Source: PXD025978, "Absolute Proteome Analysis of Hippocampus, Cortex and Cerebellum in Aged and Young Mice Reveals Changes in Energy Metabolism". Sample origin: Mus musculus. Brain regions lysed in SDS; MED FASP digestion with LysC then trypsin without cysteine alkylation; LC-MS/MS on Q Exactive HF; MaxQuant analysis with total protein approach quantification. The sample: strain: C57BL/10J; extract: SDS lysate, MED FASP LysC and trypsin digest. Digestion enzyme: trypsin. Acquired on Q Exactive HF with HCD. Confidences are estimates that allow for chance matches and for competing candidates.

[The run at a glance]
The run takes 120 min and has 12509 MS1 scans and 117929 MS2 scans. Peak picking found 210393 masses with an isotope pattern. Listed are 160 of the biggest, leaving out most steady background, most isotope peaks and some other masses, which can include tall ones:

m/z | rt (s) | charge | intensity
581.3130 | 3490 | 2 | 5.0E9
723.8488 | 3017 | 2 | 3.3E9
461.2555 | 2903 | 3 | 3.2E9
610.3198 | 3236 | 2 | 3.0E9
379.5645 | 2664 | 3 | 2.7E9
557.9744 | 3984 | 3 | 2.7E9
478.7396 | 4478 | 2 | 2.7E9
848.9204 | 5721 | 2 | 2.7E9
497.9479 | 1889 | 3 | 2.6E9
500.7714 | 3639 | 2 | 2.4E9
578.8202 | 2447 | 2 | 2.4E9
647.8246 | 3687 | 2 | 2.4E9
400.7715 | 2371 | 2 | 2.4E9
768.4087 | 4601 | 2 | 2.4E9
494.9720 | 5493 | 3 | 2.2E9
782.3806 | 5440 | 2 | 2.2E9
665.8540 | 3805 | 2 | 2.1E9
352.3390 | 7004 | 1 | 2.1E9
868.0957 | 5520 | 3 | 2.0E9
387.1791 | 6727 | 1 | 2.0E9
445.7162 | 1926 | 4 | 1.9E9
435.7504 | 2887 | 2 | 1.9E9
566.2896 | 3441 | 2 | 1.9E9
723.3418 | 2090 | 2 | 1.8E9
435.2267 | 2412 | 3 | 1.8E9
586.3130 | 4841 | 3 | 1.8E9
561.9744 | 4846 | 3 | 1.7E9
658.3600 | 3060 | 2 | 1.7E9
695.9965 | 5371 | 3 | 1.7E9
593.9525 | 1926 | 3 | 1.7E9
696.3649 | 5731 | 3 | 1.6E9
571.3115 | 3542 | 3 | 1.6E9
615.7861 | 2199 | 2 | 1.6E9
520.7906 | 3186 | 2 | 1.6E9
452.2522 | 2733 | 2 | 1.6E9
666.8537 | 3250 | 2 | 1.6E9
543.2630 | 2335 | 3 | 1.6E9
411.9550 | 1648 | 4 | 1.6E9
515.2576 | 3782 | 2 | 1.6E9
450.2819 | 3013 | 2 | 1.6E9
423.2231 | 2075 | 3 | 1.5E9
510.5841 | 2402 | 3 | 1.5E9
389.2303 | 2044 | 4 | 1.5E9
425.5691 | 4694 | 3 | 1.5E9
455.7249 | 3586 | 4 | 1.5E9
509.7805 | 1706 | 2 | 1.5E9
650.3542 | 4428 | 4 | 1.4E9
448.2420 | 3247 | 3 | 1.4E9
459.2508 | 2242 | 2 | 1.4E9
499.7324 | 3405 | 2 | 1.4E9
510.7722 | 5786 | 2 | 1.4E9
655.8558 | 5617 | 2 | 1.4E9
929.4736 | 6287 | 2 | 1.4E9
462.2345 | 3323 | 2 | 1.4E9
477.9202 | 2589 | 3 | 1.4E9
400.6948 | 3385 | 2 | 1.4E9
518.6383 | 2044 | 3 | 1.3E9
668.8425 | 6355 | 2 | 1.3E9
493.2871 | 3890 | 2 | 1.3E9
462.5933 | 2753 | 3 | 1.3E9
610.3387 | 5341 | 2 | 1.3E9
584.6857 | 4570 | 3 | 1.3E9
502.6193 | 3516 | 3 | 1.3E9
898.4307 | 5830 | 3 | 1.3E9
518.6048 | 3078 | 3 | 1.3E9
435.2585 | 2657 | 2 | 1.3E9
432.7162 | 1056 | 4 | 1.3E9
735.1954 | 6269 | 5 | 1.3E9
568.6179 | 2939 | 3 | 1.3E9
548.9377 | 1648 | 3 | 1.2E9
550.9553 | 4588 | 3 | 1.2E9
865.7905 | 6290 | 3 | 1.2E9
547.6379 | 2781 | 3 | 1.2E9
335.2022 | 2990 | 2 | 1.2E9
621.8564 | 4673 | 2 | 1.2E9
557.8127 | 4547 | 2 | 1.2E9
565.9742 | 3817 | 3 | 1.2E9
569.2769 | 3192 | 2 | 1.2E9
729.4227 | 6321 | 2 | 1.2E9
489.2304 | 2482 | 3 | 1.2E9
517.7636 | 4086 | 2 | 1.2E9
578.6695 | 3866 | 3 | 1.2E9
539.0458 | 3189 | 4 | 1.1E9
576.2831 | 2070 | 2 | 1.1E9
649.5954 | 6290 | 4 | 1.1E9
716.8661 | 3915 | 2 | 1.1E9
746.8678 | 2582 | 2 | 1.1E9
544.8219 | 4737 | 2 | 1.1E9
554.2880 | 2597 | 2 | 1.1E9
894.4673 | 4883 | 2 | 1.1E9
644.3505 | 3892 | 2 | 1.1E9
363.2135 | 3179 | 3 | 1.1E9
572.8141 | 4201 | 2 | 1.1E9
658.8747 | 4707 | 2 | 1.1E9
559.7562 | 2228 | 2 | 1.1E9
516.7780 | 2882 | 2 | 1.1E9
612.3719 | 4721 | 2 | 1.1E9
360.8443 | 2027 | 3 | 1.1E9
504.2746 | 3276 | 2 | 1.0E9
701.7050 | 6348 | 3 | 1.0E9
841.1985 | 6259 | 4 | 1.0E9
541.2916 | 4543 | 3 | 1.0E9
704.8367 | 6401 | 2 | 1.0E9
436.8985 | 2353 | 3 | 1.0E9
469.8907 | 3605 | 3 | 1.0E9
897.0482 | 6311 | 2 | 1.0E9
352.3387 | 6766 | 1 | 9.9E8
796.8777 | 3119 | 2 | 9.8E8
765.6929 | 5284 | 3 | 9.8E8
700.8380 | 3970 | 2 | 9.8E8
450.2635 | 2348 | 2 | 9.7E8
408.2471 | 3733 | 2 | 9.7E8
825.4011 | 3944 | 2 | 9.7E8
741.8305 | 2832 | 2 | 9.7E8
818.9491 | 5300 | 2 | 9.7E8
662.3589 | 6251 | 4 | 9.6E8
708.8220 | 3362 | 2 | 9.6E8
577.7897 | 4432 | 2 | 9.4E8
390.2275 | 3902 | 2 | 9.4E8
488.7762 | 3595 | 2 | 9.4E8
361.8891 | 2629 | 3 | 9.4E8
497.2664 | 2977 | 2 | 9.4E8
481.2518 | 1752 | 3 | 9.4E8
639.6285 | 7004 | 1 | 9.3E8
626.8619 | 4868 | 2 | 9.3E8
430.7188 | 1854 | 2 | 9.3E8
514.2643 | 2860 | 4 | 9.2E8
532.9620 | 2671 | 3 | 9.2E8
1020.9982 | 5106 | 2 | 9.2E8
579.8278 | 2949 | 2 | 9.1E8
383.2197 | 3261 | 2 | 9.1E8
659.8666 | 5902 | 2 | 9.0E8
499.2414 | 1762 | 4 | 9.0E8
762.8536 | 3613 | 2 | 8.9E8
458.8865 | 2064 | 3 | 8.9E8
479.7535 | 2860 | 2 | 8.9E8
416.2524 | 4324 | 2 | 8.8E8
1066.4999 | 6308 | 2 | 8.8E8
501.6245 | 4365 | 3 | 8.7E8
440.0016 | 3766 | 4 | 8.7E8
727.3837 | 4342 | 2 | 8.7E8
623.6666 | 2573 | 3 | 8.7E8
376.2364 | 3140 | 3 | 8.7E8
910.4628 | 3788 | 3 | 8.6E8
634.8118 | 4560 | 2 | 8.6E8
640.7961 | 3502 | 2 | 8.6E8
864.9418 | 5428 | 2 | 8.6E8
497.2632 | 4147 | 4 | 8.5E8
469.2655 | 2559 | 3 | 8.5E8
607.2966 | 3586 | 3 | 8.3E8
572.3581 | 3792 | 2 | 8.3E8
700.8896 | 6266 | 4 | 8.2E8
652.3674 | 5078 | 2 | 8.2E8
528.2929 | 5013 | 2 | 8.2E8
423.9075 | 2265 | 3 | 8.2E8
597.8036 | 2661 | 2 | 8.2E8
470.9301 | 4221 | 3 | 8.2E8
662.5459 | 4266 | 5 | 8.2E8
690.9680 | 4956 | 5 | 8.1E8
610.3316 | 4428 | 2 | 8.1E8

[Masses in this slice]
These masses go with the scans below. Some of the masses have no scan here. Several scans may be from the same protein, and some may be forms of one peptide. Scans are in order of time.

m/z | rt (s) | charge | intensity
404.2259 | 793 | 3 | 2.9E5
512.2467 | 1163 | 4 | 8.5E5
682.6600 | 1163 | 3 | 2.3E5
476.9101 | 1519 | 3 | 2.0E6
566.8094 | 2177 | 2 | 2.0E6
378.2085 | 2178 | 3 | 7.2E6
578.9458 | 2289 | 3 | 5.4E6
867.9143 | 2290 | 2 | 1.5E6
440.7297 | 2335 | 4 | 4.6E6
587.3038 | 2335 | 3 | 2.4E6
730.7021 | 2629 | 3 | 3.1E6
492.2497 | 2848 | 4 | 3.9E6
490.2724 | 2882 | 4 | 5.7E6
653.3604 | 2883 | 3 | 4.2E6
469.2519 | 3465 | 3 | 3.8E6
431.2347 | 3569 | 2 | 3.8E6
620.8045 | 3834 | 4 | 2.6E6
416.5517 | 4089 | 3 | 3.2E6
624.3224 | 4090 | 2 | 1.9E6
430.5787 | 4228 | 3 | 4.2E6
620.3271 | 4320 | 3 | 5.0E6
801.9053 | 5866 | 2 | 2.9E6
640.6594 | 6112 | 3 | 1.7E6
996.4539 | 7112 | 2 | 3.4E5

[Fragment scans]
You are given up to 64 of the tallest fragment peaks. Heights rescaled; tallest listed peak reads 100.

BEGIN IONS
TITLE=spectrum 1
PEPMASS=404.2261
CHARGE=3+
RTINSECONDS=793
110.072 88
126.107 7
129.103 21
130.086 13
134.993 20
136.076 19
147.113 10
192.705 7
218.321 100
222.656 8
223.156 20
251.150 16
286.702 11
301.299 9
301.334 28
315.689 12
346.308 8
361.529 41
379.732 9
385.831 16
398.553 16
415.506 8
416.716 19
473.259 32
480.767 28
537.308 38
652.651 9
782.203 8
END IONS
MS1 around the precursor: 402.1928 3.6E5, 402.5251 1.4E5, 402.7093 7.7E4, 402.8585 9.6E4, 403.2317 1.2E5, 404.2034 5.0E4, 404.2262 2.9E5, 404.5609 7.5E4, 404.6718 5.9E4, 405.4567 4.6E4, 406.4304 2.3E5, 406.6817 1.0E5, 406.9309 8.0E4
Annotation: 147.11 y1; 286.70 y4(2+); 379.73 y6(2+); 480.77 y8(2+); 537.31 y9(2+); 251.15 b2; 129.10 y1-18; 130.09 y1-17; 223.16 a2; 398.55 p-17(3+); 110.07 immonium H
Candidate sequences:
- HLSDADRLRK, probability 90%

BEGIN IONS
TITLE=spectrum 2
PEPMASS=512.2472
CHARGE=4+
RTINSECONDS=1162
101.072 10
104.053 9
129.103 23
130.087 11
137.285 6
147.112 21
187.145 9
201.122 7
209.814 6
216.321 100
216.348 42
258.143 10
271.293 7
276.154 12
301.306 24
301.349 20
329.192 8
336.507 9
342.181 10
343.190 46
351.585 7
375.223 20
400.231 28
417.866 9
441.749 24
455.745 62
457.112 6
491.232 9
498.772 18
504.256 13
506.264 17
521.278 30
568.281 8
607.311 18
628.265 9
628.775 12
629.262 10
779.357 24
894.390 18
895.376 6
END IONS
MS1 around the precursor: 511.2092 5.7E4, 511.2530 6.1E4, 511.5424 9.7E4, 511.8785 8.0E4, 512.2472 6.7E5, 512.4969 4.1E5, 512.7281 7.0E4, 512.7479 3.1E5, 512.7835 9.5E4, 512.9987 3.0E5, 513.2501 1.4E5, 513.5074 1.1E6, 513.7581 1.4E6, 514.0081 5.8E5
Annotation: 147.11 y1; 276.15 y2; 375.22 y3; 506.26 y4; 607.31 y5; 779.36 y7; 894.39 y8; 343.19 b6(2+); 455.75 b8(2+); 342.18 b9(3+); 129.10 y1-18; 130.09 y1-17; 258.14 y2-18; 504.26 b9-17(2+); 568.28 b10-17(2+); 101.07 immonium Q; 104.05 immonium M
Candidate sequences:
- RSRSPTPQNQDGDTMVEK, probability 99%

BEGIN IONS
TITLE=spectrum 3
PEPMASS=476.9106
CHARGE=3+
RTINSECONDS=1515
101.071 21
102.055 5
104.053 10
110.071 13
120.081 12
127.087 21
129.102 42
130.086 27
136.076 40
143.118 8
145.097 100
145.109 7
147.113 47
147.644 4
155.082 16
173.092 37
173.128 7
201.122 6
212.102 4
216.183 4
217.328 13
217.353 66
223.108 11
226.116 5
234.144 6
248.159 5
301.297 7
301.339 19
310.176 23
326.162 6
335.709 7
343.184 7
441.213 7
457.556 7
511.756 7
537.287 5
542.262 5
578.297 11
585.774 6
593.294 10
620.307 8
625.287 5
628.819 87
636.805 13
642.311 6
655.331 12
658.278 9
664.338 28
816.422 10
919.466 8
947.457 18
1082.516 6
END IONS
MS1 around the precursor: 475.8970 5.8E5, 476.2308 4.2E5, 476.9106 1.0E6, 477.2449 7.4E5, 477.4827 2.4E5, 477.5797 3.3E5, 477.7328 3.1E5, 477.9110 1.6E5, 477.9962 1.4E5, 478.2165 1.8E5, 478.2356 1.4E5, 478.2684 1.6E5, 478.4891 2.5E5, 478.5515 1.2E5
Annotation: 147.11 y1; 310.18 y2; 441.21 y3; 542.26 y4; 578.30 y9(2+); 628.82 y10(2+); 664.34 y11(2+); 173.09 b2; 129.10 y1-18; 130.09 y1-17; 620.31 y10-17(2+); 655.33 y11-18(2+); 155.08 b2-18; 145.10 a2; 173.13 internal TV-28; 201.12 internal TV; 101.07 immonium Q; 102.06 immonium E; 104.05 immonium M; 136.08 immonium Y
Candidate sequences:
- TATVRETQTMYK, probability 99%

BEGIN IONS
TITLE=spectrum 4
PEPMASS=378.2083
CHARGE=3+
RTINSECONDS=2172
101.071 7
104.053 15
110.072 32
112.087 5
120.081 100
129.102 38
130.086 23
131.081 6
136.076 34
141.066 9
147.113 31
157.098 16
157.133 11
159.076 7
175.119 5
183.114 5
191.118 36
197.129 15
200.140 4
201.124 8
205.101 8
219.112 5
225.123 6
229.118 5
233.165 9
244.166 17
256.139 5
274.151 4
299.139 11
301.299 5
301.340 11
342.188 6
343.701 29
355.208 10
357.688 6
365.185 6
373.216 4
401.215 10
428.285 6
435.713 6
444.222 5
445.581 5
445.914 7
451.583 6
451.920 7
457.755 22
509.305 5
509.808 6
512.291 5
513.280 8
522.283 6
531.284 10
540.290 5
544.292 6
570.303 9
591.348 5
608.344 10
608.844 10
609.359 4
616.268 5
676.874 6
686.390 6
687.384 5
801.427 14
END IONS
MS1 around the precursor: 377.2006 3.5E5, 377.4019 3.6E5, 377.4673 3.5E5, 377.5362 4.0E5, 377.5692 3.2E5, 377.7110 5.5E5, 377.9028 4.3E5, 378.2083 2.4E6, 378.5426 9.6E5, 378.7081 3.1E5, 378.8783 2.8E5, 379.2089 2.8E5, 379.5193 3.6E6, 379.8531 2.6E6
Annotation: 147.11 y1; 686.39 y6; 343.70 y6(2+); 801.43 y7; 401.22 y7(2+); 457.76 y8(2+); 531.28 y9(2+); 219.11 b2; 129.10 y1-18; 130.09 y1-17; 522.28 y9-18(2+); 191.12 a2; 342.19 internal ARN; 112.09 immonium R-17; 120.08 immonium F
Candidate sequences:
- AFLDARNPTK, probability 99%

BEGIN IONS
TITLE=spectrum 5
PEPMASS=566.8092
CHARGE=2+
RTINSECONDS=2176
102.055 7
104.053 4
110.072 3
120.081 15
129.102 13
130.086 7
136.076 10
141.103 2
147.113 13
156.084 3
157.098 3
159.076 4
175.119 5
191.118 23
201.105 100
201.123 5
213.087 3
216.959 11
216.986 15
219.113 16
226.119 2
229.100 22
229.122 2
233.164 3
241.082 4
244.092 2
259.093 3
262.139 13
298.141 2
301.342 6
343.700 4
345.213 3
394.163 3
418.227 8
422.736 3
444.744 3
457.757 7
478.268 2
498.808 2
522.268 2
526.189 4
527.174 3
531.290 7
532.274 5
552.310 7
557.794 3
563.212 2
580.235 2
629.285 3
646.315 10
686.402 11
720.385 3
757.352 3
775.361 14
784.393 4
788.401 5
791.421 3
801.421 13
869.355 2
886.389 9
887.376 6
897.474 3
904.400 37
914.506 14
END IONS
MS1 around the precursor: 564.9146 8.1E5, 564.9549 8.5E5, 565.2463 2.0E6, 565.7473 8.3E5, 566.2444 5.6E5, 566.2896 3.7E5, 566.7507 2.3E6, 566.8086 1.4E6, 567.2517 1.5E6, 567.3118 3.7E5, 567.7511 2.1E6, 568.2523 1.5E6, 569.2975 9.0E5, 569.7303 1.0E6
The same neutral mass as scan 4, at another charge and at about the same time. Recurring here: scan 4's b2, y1, y6(2+), y7, y8(2+) and y9(2+).
Annotation: 147.11 y1; 345.21 y3; 343.70 y6(2+); 801.42 y7; 914.51 y8; 457.76 y8(2+); 531.29 y9(2+); 219.11 b2; 788.40 b7; 129.10 y1-18; 130.09 y1-17; 784.39 y7-17; 897.47 y8-17; 191.12 a2; 120.08 immonium F
Candidate sequences:
- AFLDARNPTK, probability 99%

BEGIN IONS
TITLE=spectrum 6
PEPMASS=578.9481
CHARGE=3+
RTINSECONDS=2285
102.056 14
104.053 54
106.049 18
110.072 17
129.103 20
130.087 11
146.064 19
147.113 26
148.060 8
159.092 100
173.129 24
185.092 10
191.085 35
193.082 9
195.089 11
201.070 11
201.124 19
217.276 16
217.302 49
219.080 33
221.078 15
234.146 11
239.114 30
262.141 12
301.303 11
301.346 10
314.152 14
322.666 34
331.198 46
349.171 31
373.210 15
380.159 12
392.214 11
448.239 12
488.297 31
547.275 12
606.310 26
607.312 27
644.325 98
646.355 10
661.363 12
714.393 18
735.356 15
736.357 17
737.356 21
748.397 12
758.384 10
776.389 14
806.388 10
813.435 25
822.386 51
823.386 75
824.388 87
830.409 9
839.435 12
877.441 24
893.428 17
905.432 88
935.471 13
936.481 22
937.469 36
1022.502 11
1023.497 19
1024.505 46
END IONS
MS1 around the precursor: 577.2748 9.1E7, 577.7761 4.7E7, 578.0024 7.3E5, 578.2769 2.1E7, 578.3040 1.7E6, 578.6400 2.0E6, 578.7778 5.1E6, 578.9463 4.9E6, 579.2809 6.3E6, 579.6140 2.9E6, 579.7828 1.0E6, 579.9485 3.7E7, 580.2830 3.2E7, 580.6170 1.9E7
Annotation: 147.11 y1; 234.15 y2; 331.20 y3; 547.28 y5; 644.33 y6; 322.67 y6(2+); 830.41 y7; 776.39 b8; 905.43 b9; 129.10 y1-18; 130.09 y1-17; 314.15 y6-17(2+); 758.38 b8-18; 748.40 a8; 877.44 a9; 102.06 immonium E; 159.09 immonium W
Candidate sequences:
- GLRTSSSSEWPSEPSK, probability 90%

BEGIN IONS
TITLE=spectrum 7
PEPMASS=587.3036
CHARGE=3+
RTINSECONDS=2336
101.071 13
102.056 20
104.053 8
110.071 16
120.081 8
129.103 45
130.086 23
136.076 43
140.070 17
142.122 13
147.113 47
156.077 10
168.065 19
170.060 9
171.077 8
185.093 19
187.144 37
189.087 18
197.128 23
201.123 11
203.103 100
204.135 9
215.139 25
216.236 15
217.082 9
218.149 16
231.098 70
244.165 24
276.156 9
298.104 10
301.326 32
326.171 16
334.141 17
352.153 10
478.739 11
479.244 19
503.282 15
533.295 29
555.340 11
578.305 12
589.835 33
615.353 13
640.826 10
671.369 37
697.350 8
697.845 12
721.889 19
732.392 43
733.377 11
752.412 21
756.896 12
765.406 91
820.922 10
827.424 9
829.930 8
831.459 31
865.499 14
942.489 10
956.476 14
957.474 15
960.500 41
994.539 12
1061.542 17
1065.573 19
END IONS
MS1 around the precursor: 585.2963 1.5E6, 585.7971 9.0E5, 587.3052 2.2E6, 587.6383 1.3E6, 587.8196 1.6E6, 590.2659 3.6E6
Annotation: 147.11 y1; 244.17 y2; 615.35 y5; 752.41 y6; 865.50 y7; 994.54 y8; 1065.57 y9; 533.30 y9(2+); 589.84 y10(2+); 671.37 y11(2+); 721.89 y12(2+); 765.41 y13(2+); 829.93 y14(2+); 231.10 b2; 129.10 y1-18; 130.09 y1-17; 756.90 y13-17(2+); 820.92 y14-18(2+); 203.10 a2; 171.08 internal ST-18; 185.09 internal SP; 189.09 internal ST; 217.08 internal ES; 334.14 internal STY-18; 352.15 internal STY; 101.07 immonium Q; 102.06 immonium E; 110.07 immonium H; 136.08 immonium Y
Candidate sequences:
- TESTYLAEIHRQSPK, probability 99%
Probable co-eluting peptide: LTEVTQNIEK (2+, m/z 587.82): 215.14 b2; 276.16 y2; 503.28 y4; 732.39 y6; 831.46 y7; 960.50 y8; 1061.54 y9

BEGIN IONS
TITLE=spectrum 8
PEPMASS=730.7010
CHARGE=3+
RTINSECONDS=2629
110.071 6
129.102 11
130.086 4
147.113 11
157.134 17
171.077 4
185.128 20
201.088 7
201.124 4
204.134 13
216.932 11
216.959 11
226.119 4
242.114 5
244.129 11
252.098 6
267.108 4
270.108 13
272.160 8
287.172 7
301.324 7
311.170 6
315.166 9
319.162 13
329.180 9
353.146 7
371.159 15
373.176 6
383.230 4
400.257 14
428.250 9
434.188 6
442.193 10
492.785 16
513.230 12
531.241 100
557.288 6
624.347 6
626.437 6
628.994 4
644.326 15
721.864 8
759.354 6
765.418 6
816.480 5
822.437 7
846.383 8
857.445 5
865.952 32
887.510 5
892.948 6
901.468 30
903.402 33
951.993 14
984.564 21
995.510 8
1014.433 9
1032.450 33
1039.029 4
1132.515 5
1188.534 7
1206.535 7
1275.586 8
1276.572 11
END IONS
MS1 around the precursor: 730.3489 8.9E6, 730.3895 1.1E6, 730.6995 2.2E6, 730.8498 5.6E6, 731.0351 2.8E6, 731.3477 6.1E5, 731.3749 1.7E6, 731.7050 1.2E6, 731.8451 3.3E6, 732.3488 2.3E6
Annotation: 147.11 y1; 626.44 y5; 816.48 y7; 887.51 y8; 984.56 y9; 492.79 y9(2+); 765.42 y14(2+); 822.44 y15(2+); 865.95 y16(2+); 901.47 y17(2+); 951.99 y18(2+); 995.51 y19(2+); 1039.03 y20(2+); 201.09 b2; 1206.54 b12; 129.10 y1-18; 130.09 y1-17; 857.45 y16-17(2+); 892.95 y17-17(2+); 270.11 b3-18; 371.16 b4-18; 442.19 b5-18; 1188.53 b12-18
Candidate sequences:
- [Acetyl]-ASSTASNSNRSTPACSPILRK, probability 99%

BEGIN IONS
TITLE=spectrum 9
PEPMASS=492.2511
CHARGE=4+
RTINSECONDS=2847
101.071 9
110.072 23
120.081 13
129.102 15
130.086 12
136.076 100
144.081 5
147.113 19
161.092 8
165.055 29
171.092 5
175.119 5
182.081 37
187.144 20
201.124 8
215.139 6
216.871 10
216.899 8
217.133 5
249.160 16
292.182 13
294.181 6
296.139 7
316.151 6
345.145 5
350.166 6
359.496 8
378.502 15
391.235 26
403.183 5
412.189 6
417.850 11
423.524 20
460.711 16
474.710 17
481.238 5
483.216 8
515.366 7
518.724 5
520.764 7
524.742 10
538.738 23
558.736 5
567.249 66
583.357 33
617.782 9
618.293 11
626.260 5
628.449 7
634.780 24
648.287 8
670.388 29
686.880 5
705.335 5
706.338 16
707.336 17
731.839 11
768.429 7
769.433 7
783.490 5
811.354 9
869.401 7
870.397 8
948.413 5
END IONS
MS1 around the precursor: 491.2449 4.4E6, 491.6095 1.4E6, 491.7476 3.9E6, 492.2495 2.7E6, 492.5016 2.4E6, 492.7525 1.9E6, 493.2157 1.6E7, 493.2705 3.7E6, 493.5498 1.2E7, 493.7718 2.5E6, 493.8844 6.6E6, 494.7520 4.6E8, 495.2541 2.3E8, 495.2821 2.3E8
Annotation: 147.11 y1; 294.18 y2; 391.24 y3; 618.29 y17(3+); 129.10 y1-18; 130.09 y1-17; 481.24 b5-18; 110.07 immonium H; 120.08 immonium F
Candidate sequences:
- LPSNSRPAHNSADLDPFK, probability 60%

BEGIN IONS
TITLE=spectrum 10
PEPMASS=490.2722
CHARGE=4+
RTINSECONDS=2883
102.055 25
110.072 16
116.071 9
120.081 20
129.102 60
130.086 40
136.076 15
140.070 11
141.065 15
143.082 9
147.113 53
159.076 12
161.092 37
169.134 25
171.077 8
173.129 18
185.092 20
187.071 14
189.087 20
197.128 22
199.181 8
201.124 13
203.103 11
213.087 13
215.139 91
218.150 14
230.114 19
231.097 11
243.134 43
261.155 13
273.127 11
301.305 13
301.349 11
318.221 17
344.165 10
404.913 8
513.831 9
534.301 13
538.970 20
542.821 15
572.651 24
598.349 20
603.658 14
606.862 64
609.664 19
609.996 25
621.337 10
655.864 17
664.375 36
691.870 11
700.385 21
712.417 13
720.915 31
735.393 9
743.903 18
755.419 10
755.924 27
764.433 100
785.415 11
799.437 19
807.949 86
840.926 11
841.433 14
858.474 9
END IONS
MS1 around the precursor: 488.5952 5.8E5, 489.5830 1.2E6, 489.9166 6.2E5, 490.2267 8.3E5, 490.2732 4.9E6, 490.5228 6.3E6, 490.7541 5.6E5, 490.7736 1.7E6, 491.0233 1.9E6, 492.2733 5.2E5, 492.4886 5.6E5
Annotation: 147.11 y1; 261.16 y2; 513.83 y8(2+); 606.86 y10(2+); 404.91 y10(3+); 664.38 y11(2+); 720.92 y12(2+); 764.43 y13(2+); 807.95 y14(2+); 538.97 y14(3+); 858.47 y15(2+); 572.65 y15(3+); 243.13 b2; 129.10 y1-18; 130.09 y1-17; 598.35 y10-17(2+); 655.86 y11-17(2+); 755.92 y13-17(2+); 799.44 y14-17(2+); 215.14 a2; 159.08 internal GE-28; 161.09 internal TS-28; 171.08 internal TS-18; 173.13 internal SL-28; 187.07 internal GE; 189.09 internal TS; 201.12 internal SL; 203.10 internal ET-28; 213.09 internal ET-18; 231.10 internal ET; 102.06 immonium E
Candidate sequences:
- IETSSLDGENRRILINK, probability 99%

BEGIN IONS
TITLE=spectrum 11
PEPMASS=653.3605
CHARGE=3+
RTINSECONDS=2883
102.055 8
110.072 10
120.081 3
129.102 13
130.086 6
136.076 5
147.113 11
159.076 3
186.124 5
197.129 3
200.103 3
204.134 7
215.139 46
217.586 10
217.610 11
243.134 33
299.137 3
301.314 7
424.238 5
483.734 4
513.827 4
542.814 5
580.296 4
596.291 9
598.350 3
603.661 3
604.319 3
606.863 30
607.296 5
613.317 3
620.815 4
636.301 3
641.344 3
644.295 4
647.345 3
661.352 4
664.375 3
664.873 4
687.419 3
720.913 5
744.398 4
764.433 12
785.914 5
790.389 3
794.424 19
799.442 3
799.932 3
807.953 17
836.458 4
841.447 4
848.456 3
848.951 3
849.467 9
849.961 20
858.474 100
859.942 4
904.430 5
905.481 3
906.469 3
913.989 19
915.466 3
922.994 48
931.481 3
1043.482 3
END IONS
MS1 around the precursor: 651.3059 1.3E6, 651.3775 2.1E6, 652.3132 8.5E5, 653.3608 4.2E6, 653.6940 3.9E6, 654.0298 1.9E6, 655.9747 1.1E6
The same neutral mass as scan 10, in a different charge state and at about the same time. The peaks in common include scan 10's y1, y8(2+), y10(2+), y11(2+), y12(2+), y13(2+), y14(2+) and y15(2+).
Annotation: 147.11 y1; 513.83 y8(2+); 606.86 y10(2+); 664.38 y11(2+); 720.91 y12(2+); 764.43 y13(2+); 807.95 y14(2+); 858.47 y15(2+); 922.99 y16(2+); 243.13 b2; 849.47 b15(2+); 129.10 y1-18; 130.09 y1-17; 598.35 y10-17(2+); 799.44 y14-17(2+); 849.96 y15-17(2+); 913.99 y16-18(2+); 613.32 b6-18; 215.14 a2; 102.06 immonium E; 664.87 y11(2+)+i
Candidate sequences:
- IETSSLDGENRRILINK, probability 99%

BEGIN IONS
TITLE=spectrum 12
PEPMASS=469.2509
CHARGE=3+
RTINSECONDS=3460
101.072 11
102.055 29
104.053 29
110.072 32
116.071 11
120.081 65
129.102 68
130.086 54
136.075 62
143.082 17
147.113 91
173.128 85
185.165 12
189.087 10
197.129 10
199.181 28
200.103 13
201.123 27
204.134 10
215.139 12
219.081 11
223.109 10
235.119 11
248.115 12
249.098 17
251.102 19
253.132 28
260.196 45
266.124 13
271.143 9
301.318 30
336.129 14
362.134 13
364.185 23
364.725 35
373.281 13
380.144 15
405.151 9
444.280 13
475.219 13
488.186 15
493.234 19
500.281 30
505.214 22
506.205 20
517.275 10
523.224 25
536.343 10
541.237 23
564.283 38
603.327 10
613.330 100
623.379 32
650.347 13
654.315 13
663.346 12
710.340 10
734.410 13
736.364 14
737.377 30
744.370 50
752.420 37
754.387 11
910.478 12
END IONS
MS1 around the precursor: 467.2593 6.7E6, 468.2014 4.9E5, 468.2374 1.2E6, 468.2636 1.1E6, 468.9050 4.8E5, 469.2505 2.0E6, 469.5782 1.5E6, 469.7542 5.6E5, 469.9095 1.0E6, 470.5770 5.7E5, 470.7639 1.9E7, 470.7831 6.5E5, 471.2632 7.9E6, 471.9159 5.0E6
Annotation: 147.11 y1; 260.20 y2; 373.28 y3; 536.34 y4; 623.38 y5; 752.42 y6; 266.12 b2; 541.24 b5; 654.32 b6; 129.10 y1-18; 130.09 y1-17; 734.41 y6-18; 248.12 b2-18; 249.10 b2-17; 336.13 b3-17; 523.22 b5-18; 101.07 a1; 362.13 internal ESY-18; 364.19 internal SYL; 380.14 internal ESY; 102.06 immonium E; 110.07 immonium H; 136.08 immonium Y
Candidate sequences:
- QHSSTLESYLIK, probability 99%

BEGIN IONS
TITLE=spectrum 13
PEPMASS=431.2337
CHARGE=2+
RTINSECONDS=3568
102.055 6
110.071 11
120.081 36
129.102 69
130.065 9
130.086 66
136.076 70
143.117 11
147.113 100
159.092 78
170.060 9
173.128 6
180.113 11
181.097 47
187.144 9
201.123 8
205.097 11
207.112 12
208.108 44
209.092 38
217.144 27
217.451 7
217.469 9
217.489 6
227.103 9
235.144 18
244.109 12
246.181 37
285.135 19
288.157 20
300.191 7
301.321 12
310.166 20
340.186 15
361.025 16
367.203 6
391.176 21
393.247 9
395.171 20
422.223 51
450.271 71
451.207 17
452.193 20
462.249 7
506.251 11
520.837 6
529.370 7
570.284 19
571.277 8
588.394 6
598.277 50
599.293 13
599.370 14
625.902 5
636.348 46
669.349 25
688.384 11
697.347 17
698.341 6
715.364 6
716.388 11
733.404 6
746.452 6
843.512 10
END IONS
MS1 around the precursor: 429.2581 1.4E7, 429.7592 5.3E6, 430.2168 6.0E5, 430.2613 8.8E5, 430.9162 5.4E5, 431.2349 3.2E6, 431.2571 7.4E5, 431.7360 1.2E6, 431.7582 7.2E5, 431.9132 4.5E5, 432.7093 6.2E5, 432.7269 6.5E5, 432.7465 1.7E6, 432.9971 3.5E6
Annotation: 147.11 y1; 246.18 y2; 393.25 y3; 450.27 y4; 636.35 y5; 733.40 y6; 367.20 y6(2+); 715.36 b6; 129.10 y1-18; 130.09 y1-17; 310.17 y5-17(2+); 208.11 b2-18; 209.09 b2-17; 395.17 b3-17; 451.21 b4-18; 452.19 b4-17; 598.28 b5-18; 697.35 b6-18; 422.22 p-18(2+); 205.10 internal GF; 244.11 internal WG; 391.18 internal WGF; 120.08 immonium F; 159.09 immonium W
Candidate sequences:
- QPWGFVK, probability 99%

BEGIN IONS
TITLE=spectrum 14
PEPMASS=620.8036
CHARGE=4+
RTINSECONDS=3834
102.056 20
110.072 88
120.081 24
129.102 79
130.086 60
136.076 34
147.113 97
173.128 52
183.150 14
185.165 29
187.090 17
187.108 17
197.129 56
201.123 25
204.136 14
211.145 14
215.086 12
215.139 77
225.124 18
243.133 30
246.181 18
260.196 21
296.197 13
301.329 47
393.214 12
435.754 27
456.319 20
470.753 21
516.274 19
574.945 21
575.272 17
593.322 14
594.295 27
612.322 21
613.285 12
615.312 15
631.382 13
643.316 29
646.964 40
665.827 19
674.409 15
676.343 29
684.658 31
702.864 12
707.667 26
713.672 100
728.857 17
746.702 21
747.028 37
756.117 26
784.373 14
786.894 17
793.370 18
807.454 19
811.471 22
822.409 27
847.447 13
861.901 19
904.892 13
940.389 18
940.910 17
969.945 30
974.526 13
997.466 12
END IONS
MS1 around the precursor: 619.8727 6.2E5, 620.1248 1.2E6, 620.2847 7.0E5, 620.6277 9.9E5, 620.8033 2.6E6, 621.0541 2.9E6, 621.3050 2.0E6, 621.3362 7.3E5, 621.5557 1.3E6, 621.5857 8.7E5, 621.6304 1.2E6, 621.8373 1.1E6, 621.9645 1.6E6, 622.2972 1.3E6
Annotation: 147.11 y1; 260.20 y2; 674.41 y6; 811.47 y7; 974.53 y8; 728.86 y12(2+); 793.37 y13(2+); 861.90 y14(2+); 574.95 y14(3+); 613.29 y15(3+); 969.95 y16(2+); 646.96 y16(3+); 684.66 y17(3+); 713.67 y18(3+); 746.70 y19(3+); 784.37 y20(3+); 243.13 b2; 129.10 y1-18; 130.09 y1-17; 676.34 y11-18(2+); 225.12 b2-18; 102.06 a1; 215.14 a2; 173.13 internal SL-28; 187.11 internal VS; 201.12 internal SL; 110.07 immonium H; 136.08 immonium Y
Candidate sequences:
- ELVSLTDHESEEHYHLTEALK, probability 99%

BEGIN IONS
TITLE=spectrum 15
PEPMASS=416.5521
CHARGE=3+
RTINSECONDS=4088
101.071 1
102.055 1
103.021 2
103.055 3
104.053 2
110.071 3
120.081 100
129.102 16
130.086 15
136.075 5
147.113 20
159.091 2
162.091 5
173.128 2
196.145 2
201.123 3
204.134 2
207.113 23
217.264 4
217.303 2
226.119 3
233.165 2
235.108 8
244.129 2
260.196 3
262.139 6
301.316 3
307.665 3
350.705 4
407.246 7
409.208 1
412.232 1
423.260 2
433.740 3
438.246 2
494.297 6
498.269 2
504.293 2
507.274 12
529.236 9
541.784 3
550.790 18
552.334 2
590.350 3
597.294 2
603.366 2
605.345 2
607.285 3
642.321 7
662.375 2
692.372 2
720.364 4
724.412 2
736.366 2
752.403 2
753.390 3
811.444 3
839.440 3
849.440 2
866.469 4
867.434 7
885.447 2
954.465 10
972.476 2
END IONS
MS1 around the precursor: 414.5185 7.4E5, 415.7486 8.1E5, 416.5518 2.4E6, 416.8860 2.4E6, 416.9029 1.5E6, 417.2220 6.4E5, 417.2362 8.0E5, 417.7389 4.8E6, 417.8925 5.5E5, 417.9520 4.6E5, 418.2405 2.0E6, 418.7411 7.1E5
Annotation: 147.11 y1; 262.14 y2; 409.21 y3; 753.39 y6; 866.47 y7; 433.74 y7(2+); 507.27 y8(2+); 550.79 y9(2+); 235.11 b2; 752.40 b6; 839.44 b7; 129.10 y1-18; 130.09 y1-17; 244.13 y2-18; 736.37 y6-17; 849.44 y7-17; 498.27 y8-18(2+); 541.78 y9-18(2+); 207.11 a2; 724.41 a6; 811.44 a7; 504.29 internal SFIR; 120.08 immonium F
Candidate sequences:
- FSFIRTSFDK, probability 99%

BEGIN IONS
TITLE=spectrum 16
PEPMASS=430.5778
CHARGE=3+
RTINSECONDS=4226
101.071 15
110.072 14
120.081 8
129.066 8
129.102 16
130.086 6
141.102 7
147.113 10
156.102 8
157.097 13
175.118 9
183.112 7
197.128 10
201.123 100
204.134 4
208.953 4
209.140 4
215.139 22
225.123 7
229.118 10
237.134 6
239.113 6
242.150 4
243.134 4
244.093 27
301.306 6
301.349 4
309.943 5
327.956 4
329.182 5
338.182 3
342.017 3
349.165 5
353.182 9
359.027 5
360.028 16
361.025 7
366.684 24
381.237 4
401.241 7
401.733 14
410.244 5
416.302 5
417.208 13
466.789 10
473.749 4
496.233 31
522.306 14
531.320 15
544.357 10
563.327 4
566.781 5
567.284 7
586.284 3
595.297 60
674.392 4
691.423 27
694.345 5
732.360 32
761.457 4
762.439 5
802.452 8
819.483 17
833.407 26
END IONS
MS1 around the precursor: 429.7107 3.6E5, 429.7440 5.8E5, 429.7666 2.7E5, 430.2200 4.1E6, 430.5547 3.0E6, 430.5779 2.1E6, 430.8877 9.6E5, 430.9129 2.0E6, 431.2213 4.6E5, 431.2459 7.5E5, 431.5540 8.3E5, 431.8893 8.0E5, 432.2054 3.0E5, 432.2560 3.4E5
Annotation: 147.11 y1; 416.30 y3; 544.36 y4; 691.42 y5; 819.48 y6; 410.24 y6(2+); 466.79 y7(2+); 229.12 b2; 129.10 y1-18; 130.09 y1-17; 674.39 y5-17; 802.45 y6-17; 401.73 y6-17(2+); 522.31 y8-18(2+); 201.12 a2; 101.07 immonium Q; 120.08 immonium F
Candidate sequences:
- DIEIQFQRLK, probability 99%
Probable co-eluting peptide: VGADLTHVFCAR (3+, m/z 430.22): 157.10 b2; 175.12 y1; 349.17 y3; 496.23 y4; 732.36 y6; 833.41 y7

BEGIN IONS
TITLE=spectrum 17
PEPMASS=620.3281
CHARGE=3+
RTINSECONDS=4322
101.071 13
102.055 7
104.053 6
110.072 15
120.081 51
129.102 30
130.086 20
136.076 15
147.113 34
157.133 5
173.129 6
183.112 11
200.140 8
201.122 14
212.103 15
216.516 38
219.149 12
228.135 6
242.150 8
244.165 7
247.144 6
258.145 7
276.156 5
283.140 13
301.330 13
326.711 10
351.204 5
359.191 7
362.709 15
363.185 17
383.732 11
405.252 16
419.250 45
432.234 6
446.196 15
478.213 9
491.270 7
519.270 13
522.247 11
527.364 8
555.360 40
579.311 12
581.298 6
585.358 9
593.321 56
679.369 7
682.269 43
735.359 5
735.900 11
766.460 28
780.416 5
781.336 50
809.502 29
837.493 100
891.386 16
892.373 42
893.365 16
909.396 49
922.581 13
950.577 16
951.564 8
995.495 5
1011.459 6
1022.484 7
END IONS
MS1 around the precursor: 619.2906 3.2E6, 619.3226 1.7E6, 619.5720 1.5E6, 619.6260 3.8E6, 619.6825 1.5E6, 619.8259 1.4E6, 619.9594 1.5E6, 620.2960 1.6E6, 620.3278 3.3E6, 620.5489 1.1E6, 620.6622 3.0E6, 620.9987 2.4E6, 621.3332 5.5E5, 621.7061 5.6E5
Annotation: 147.11 y1; 276.16 y2; 363.19 y3; 478.21 y4; 682.27 y6; 781.34 y7; 909.40 y8; 1022.48 y9; 555.36 b5; 326.71 b6(2+); 766.46 b7; 383.73 b7(2+); 837.49 b8; 419.25 b8(2+); 950.58 b9; 129.10 y1-18; 130.09 y1-17; 258.15 y2-18; 891.39 y8-18; 892.37 y8-17; 446.20 y8-18(2+); 527.36 a5; 809.50 a8; 922.58 a9; 200.14 internal QV-28; 212.10 internal PN; 228.14 internal QV; 242.15 internal IQ; 283.14 internal PNA; 101.07 immonium Q; 102.06 immonium E
Candidate sequences:
- TARLIPNAIQVCTDSEK, probability 99%

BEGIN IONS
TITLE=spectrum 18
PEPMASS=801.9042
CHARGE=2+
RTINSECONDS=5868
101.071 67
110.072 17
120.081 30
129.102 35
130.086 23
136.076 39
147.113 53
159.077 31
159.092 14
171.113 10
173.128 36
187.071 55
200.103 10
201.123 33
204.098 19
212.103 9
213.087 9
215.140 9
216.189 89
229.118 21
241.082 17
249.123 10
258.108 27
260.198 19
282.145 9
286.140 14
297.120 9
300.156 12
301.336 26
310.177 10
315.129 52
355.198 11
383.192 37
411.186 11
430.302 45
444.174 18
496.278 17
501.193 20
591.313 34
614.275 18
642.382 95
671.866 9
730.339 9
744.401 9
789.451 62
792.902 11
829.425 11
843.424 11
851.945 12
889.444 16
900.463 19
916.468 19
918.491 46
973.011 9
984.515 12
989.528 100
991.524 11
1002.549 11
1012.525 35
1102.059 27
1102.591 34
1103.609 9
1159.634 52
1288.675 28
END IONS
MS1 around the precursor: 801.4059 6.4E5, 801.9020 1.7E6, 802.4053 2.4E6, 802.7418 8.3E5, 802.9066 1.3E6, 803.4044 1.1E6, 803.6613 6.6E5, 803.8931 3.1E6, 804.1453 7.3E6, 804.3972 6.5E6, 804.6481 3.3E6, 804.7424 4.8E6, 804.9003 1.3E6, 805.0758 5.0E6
Annotation: 147.11 y1; 260.20 y2; 430.30 y4; 642.38 y6; 789.45 y7; 918.49 y8; 989.53 y9; 1159.63 y11; 1288.68 y12; 187.07 b2; 315.13 b3; 444.17 b4; 501.19 b5; 614.28 b6; 129.10 y1-18; 130.09 y1-17; 297.12 b3-18; 159.08 a2; 792.90 p-18(2+); 171.11 internal GL; 200.10 internal AQ; 213.09 internal PD; 258.11 internal QE; 282.15 internal EGL-18; 286.14 internal DGL; 300.16 internal EGL; 383.19 internal PDGL; 496.28 internal PDGLI; 101.07 immonium Q; 120.08 immonium F
Candidate sequences:
- DAQEGLAEFPDGLIK, probability 99%

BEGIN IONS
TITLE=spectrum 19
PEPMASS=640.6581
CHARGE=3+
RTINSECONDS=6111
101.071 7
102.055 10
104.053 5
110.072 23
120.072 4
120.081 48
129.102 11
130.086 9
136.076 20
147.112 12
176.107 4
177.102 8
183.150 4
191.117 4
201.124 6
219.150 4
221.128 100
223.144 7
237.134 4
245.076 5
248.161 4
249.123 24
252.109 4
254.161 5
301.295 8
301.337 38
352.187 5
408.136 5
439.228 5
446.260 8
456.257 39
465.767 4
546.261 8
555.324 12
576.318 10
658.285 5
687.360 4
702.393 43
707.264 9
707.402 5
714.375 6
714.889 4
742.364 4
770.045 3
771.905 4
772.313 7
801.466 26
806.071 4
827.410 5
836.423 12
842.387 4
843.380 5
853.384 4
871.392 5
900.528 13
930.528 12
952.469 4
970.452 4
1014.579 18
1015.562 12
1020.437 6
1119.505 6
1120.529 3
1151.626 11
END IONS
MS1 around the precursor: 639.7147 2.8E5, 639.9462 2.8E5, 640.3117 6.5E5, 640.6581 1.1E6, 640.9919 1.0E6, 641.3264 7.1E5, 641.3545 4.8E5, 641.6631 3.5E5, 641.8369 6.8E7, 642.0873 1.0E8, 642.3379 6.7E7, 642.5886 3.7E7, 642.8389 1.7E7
Annotation: 456.26 y4; 555.32 y5; 702.39 y6; 801.47 y7; 900.53 y8; 1014.58 y9; 1151.63 y10; 576.32 y10(2+); 771.91 y13(2+); 836.42 y14(2+); 249.12 b2; 1020.44 b8; 1119.51 b9; 439.23 y4-17; 827.41 y14-18(2+); 221.13 a2; 245.08 internal ED; 252.11 internal HN; 254.16 internal PR; 408.14 internal EDY; 102.06 immonium E; 110.07 immonium H; 120.08 immonium F; 136.08 immonium Y
Candidate sequences:
- TFEDYLHNVVFVPRPS, probability 99%

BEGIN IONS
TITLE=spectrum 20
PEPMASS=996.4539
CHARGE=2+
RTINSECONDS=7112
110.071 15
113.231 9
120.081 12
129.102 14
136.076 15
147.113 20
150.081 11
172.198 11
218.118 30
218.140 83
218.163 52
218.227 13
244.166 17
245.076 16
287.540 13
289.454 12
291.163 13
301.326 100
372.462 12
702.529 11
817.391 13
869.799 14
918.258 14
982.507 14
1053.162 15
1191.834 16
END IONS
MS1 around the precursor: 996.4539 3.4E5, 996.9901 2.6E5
Annotation: no ion series assigned
Candidate sequences: no confident match

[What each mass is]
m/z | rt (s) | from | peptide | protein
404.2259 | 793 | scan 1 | HLSDADRLRK | Tiam2
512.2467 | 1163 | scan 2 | RSRSPTPQNQDGDTMVEK | Gramd1b
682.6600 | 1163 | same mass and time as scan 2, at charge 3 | RSRSPTPQNQDGDTMVEK | Gramd1b
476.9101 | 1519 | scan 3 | TATVRETQTMYK | Gramd1b
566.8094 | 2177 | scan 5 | AFLDARNPTK | Tiam2
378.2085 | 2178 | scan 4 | AFLDARNPTK | Tiam2
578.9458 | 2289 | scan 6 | GLRTSSSSEWPSEPSK | Tiam2
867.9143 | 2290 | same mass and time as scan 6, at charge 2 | GLRTSSSSEWPSEPSK | Tiam2
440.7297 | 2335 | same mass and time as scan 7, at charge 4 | TESTYLAEIHRQSPK | Gramd1b
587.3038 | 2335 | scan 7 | TESTYLAEIHRQSPK | Gramd1b
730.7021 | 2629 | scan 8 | [Acetyl]-ASSTASNSNRSTPACSPILRK | a variant or close relative of Gramd1b
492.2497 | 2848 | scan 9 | LPSNSRPAHNSADLDPFK (uncertain) | Tiam2, if the peptide is right
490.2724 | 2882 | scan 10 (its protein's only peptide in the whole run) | IETSSLDGENRRILINK | Nid2 (rests on one peptide)
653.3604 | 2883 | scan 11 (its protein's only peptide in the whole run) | IETSSLDGENRRILINK | Nid2 (rests on one peptide)
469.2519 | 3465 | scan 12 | QHSSTLESYLIK | Tiam2 (or a close relative)
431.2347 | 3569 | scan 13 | QPWGFVK | Gramd1b
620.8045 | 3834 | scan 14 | ELVSLTDHESEEHYHLTEALK | Tiam2
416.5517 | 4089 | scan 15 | FSFIRTSFDK | Insr
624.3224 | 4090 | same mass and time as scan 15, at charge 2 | FSFIRTSFDK | Insr
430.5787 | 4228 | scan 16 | DIEIQFQRLK | Tiam2
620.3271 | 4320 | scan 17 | TARLIPNAIQVCTDSEK | Gramd1b
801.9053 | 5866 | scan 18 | DAQEGLAEFPDGLIK | Tiam2
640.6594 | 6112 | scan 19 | TFEDYLHNVVFVPRPS | Insr
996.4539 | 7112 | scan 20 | unassigned | -

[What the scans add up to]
- Scans 1, 4, 5, 6, 12, 14, 16 and 18: 7 peptides of Rho guanine nucleotide exchange factor TIAM2 (Tiam2, Q6ZPF3). These scans cover residues 1114-1123, 1247-1268, 1282-1302, 1518-1533, 1570-1584 and 1608-1617 of its 1715 residues. 1 of the peptides could also come from a close relative. Scan 9 may belong here too.
- Scans 2, 3, 7, 8, 13 and 17: 6 peptides of Protein Aster-B (Gramd1b, Q80TI0) or of its close relatives.
- Scans 15 and 19: 2 peptides of Insulin receptor (Insr, P15208). These scans cover residues 502-511 and 733-748 of its 1372 residues.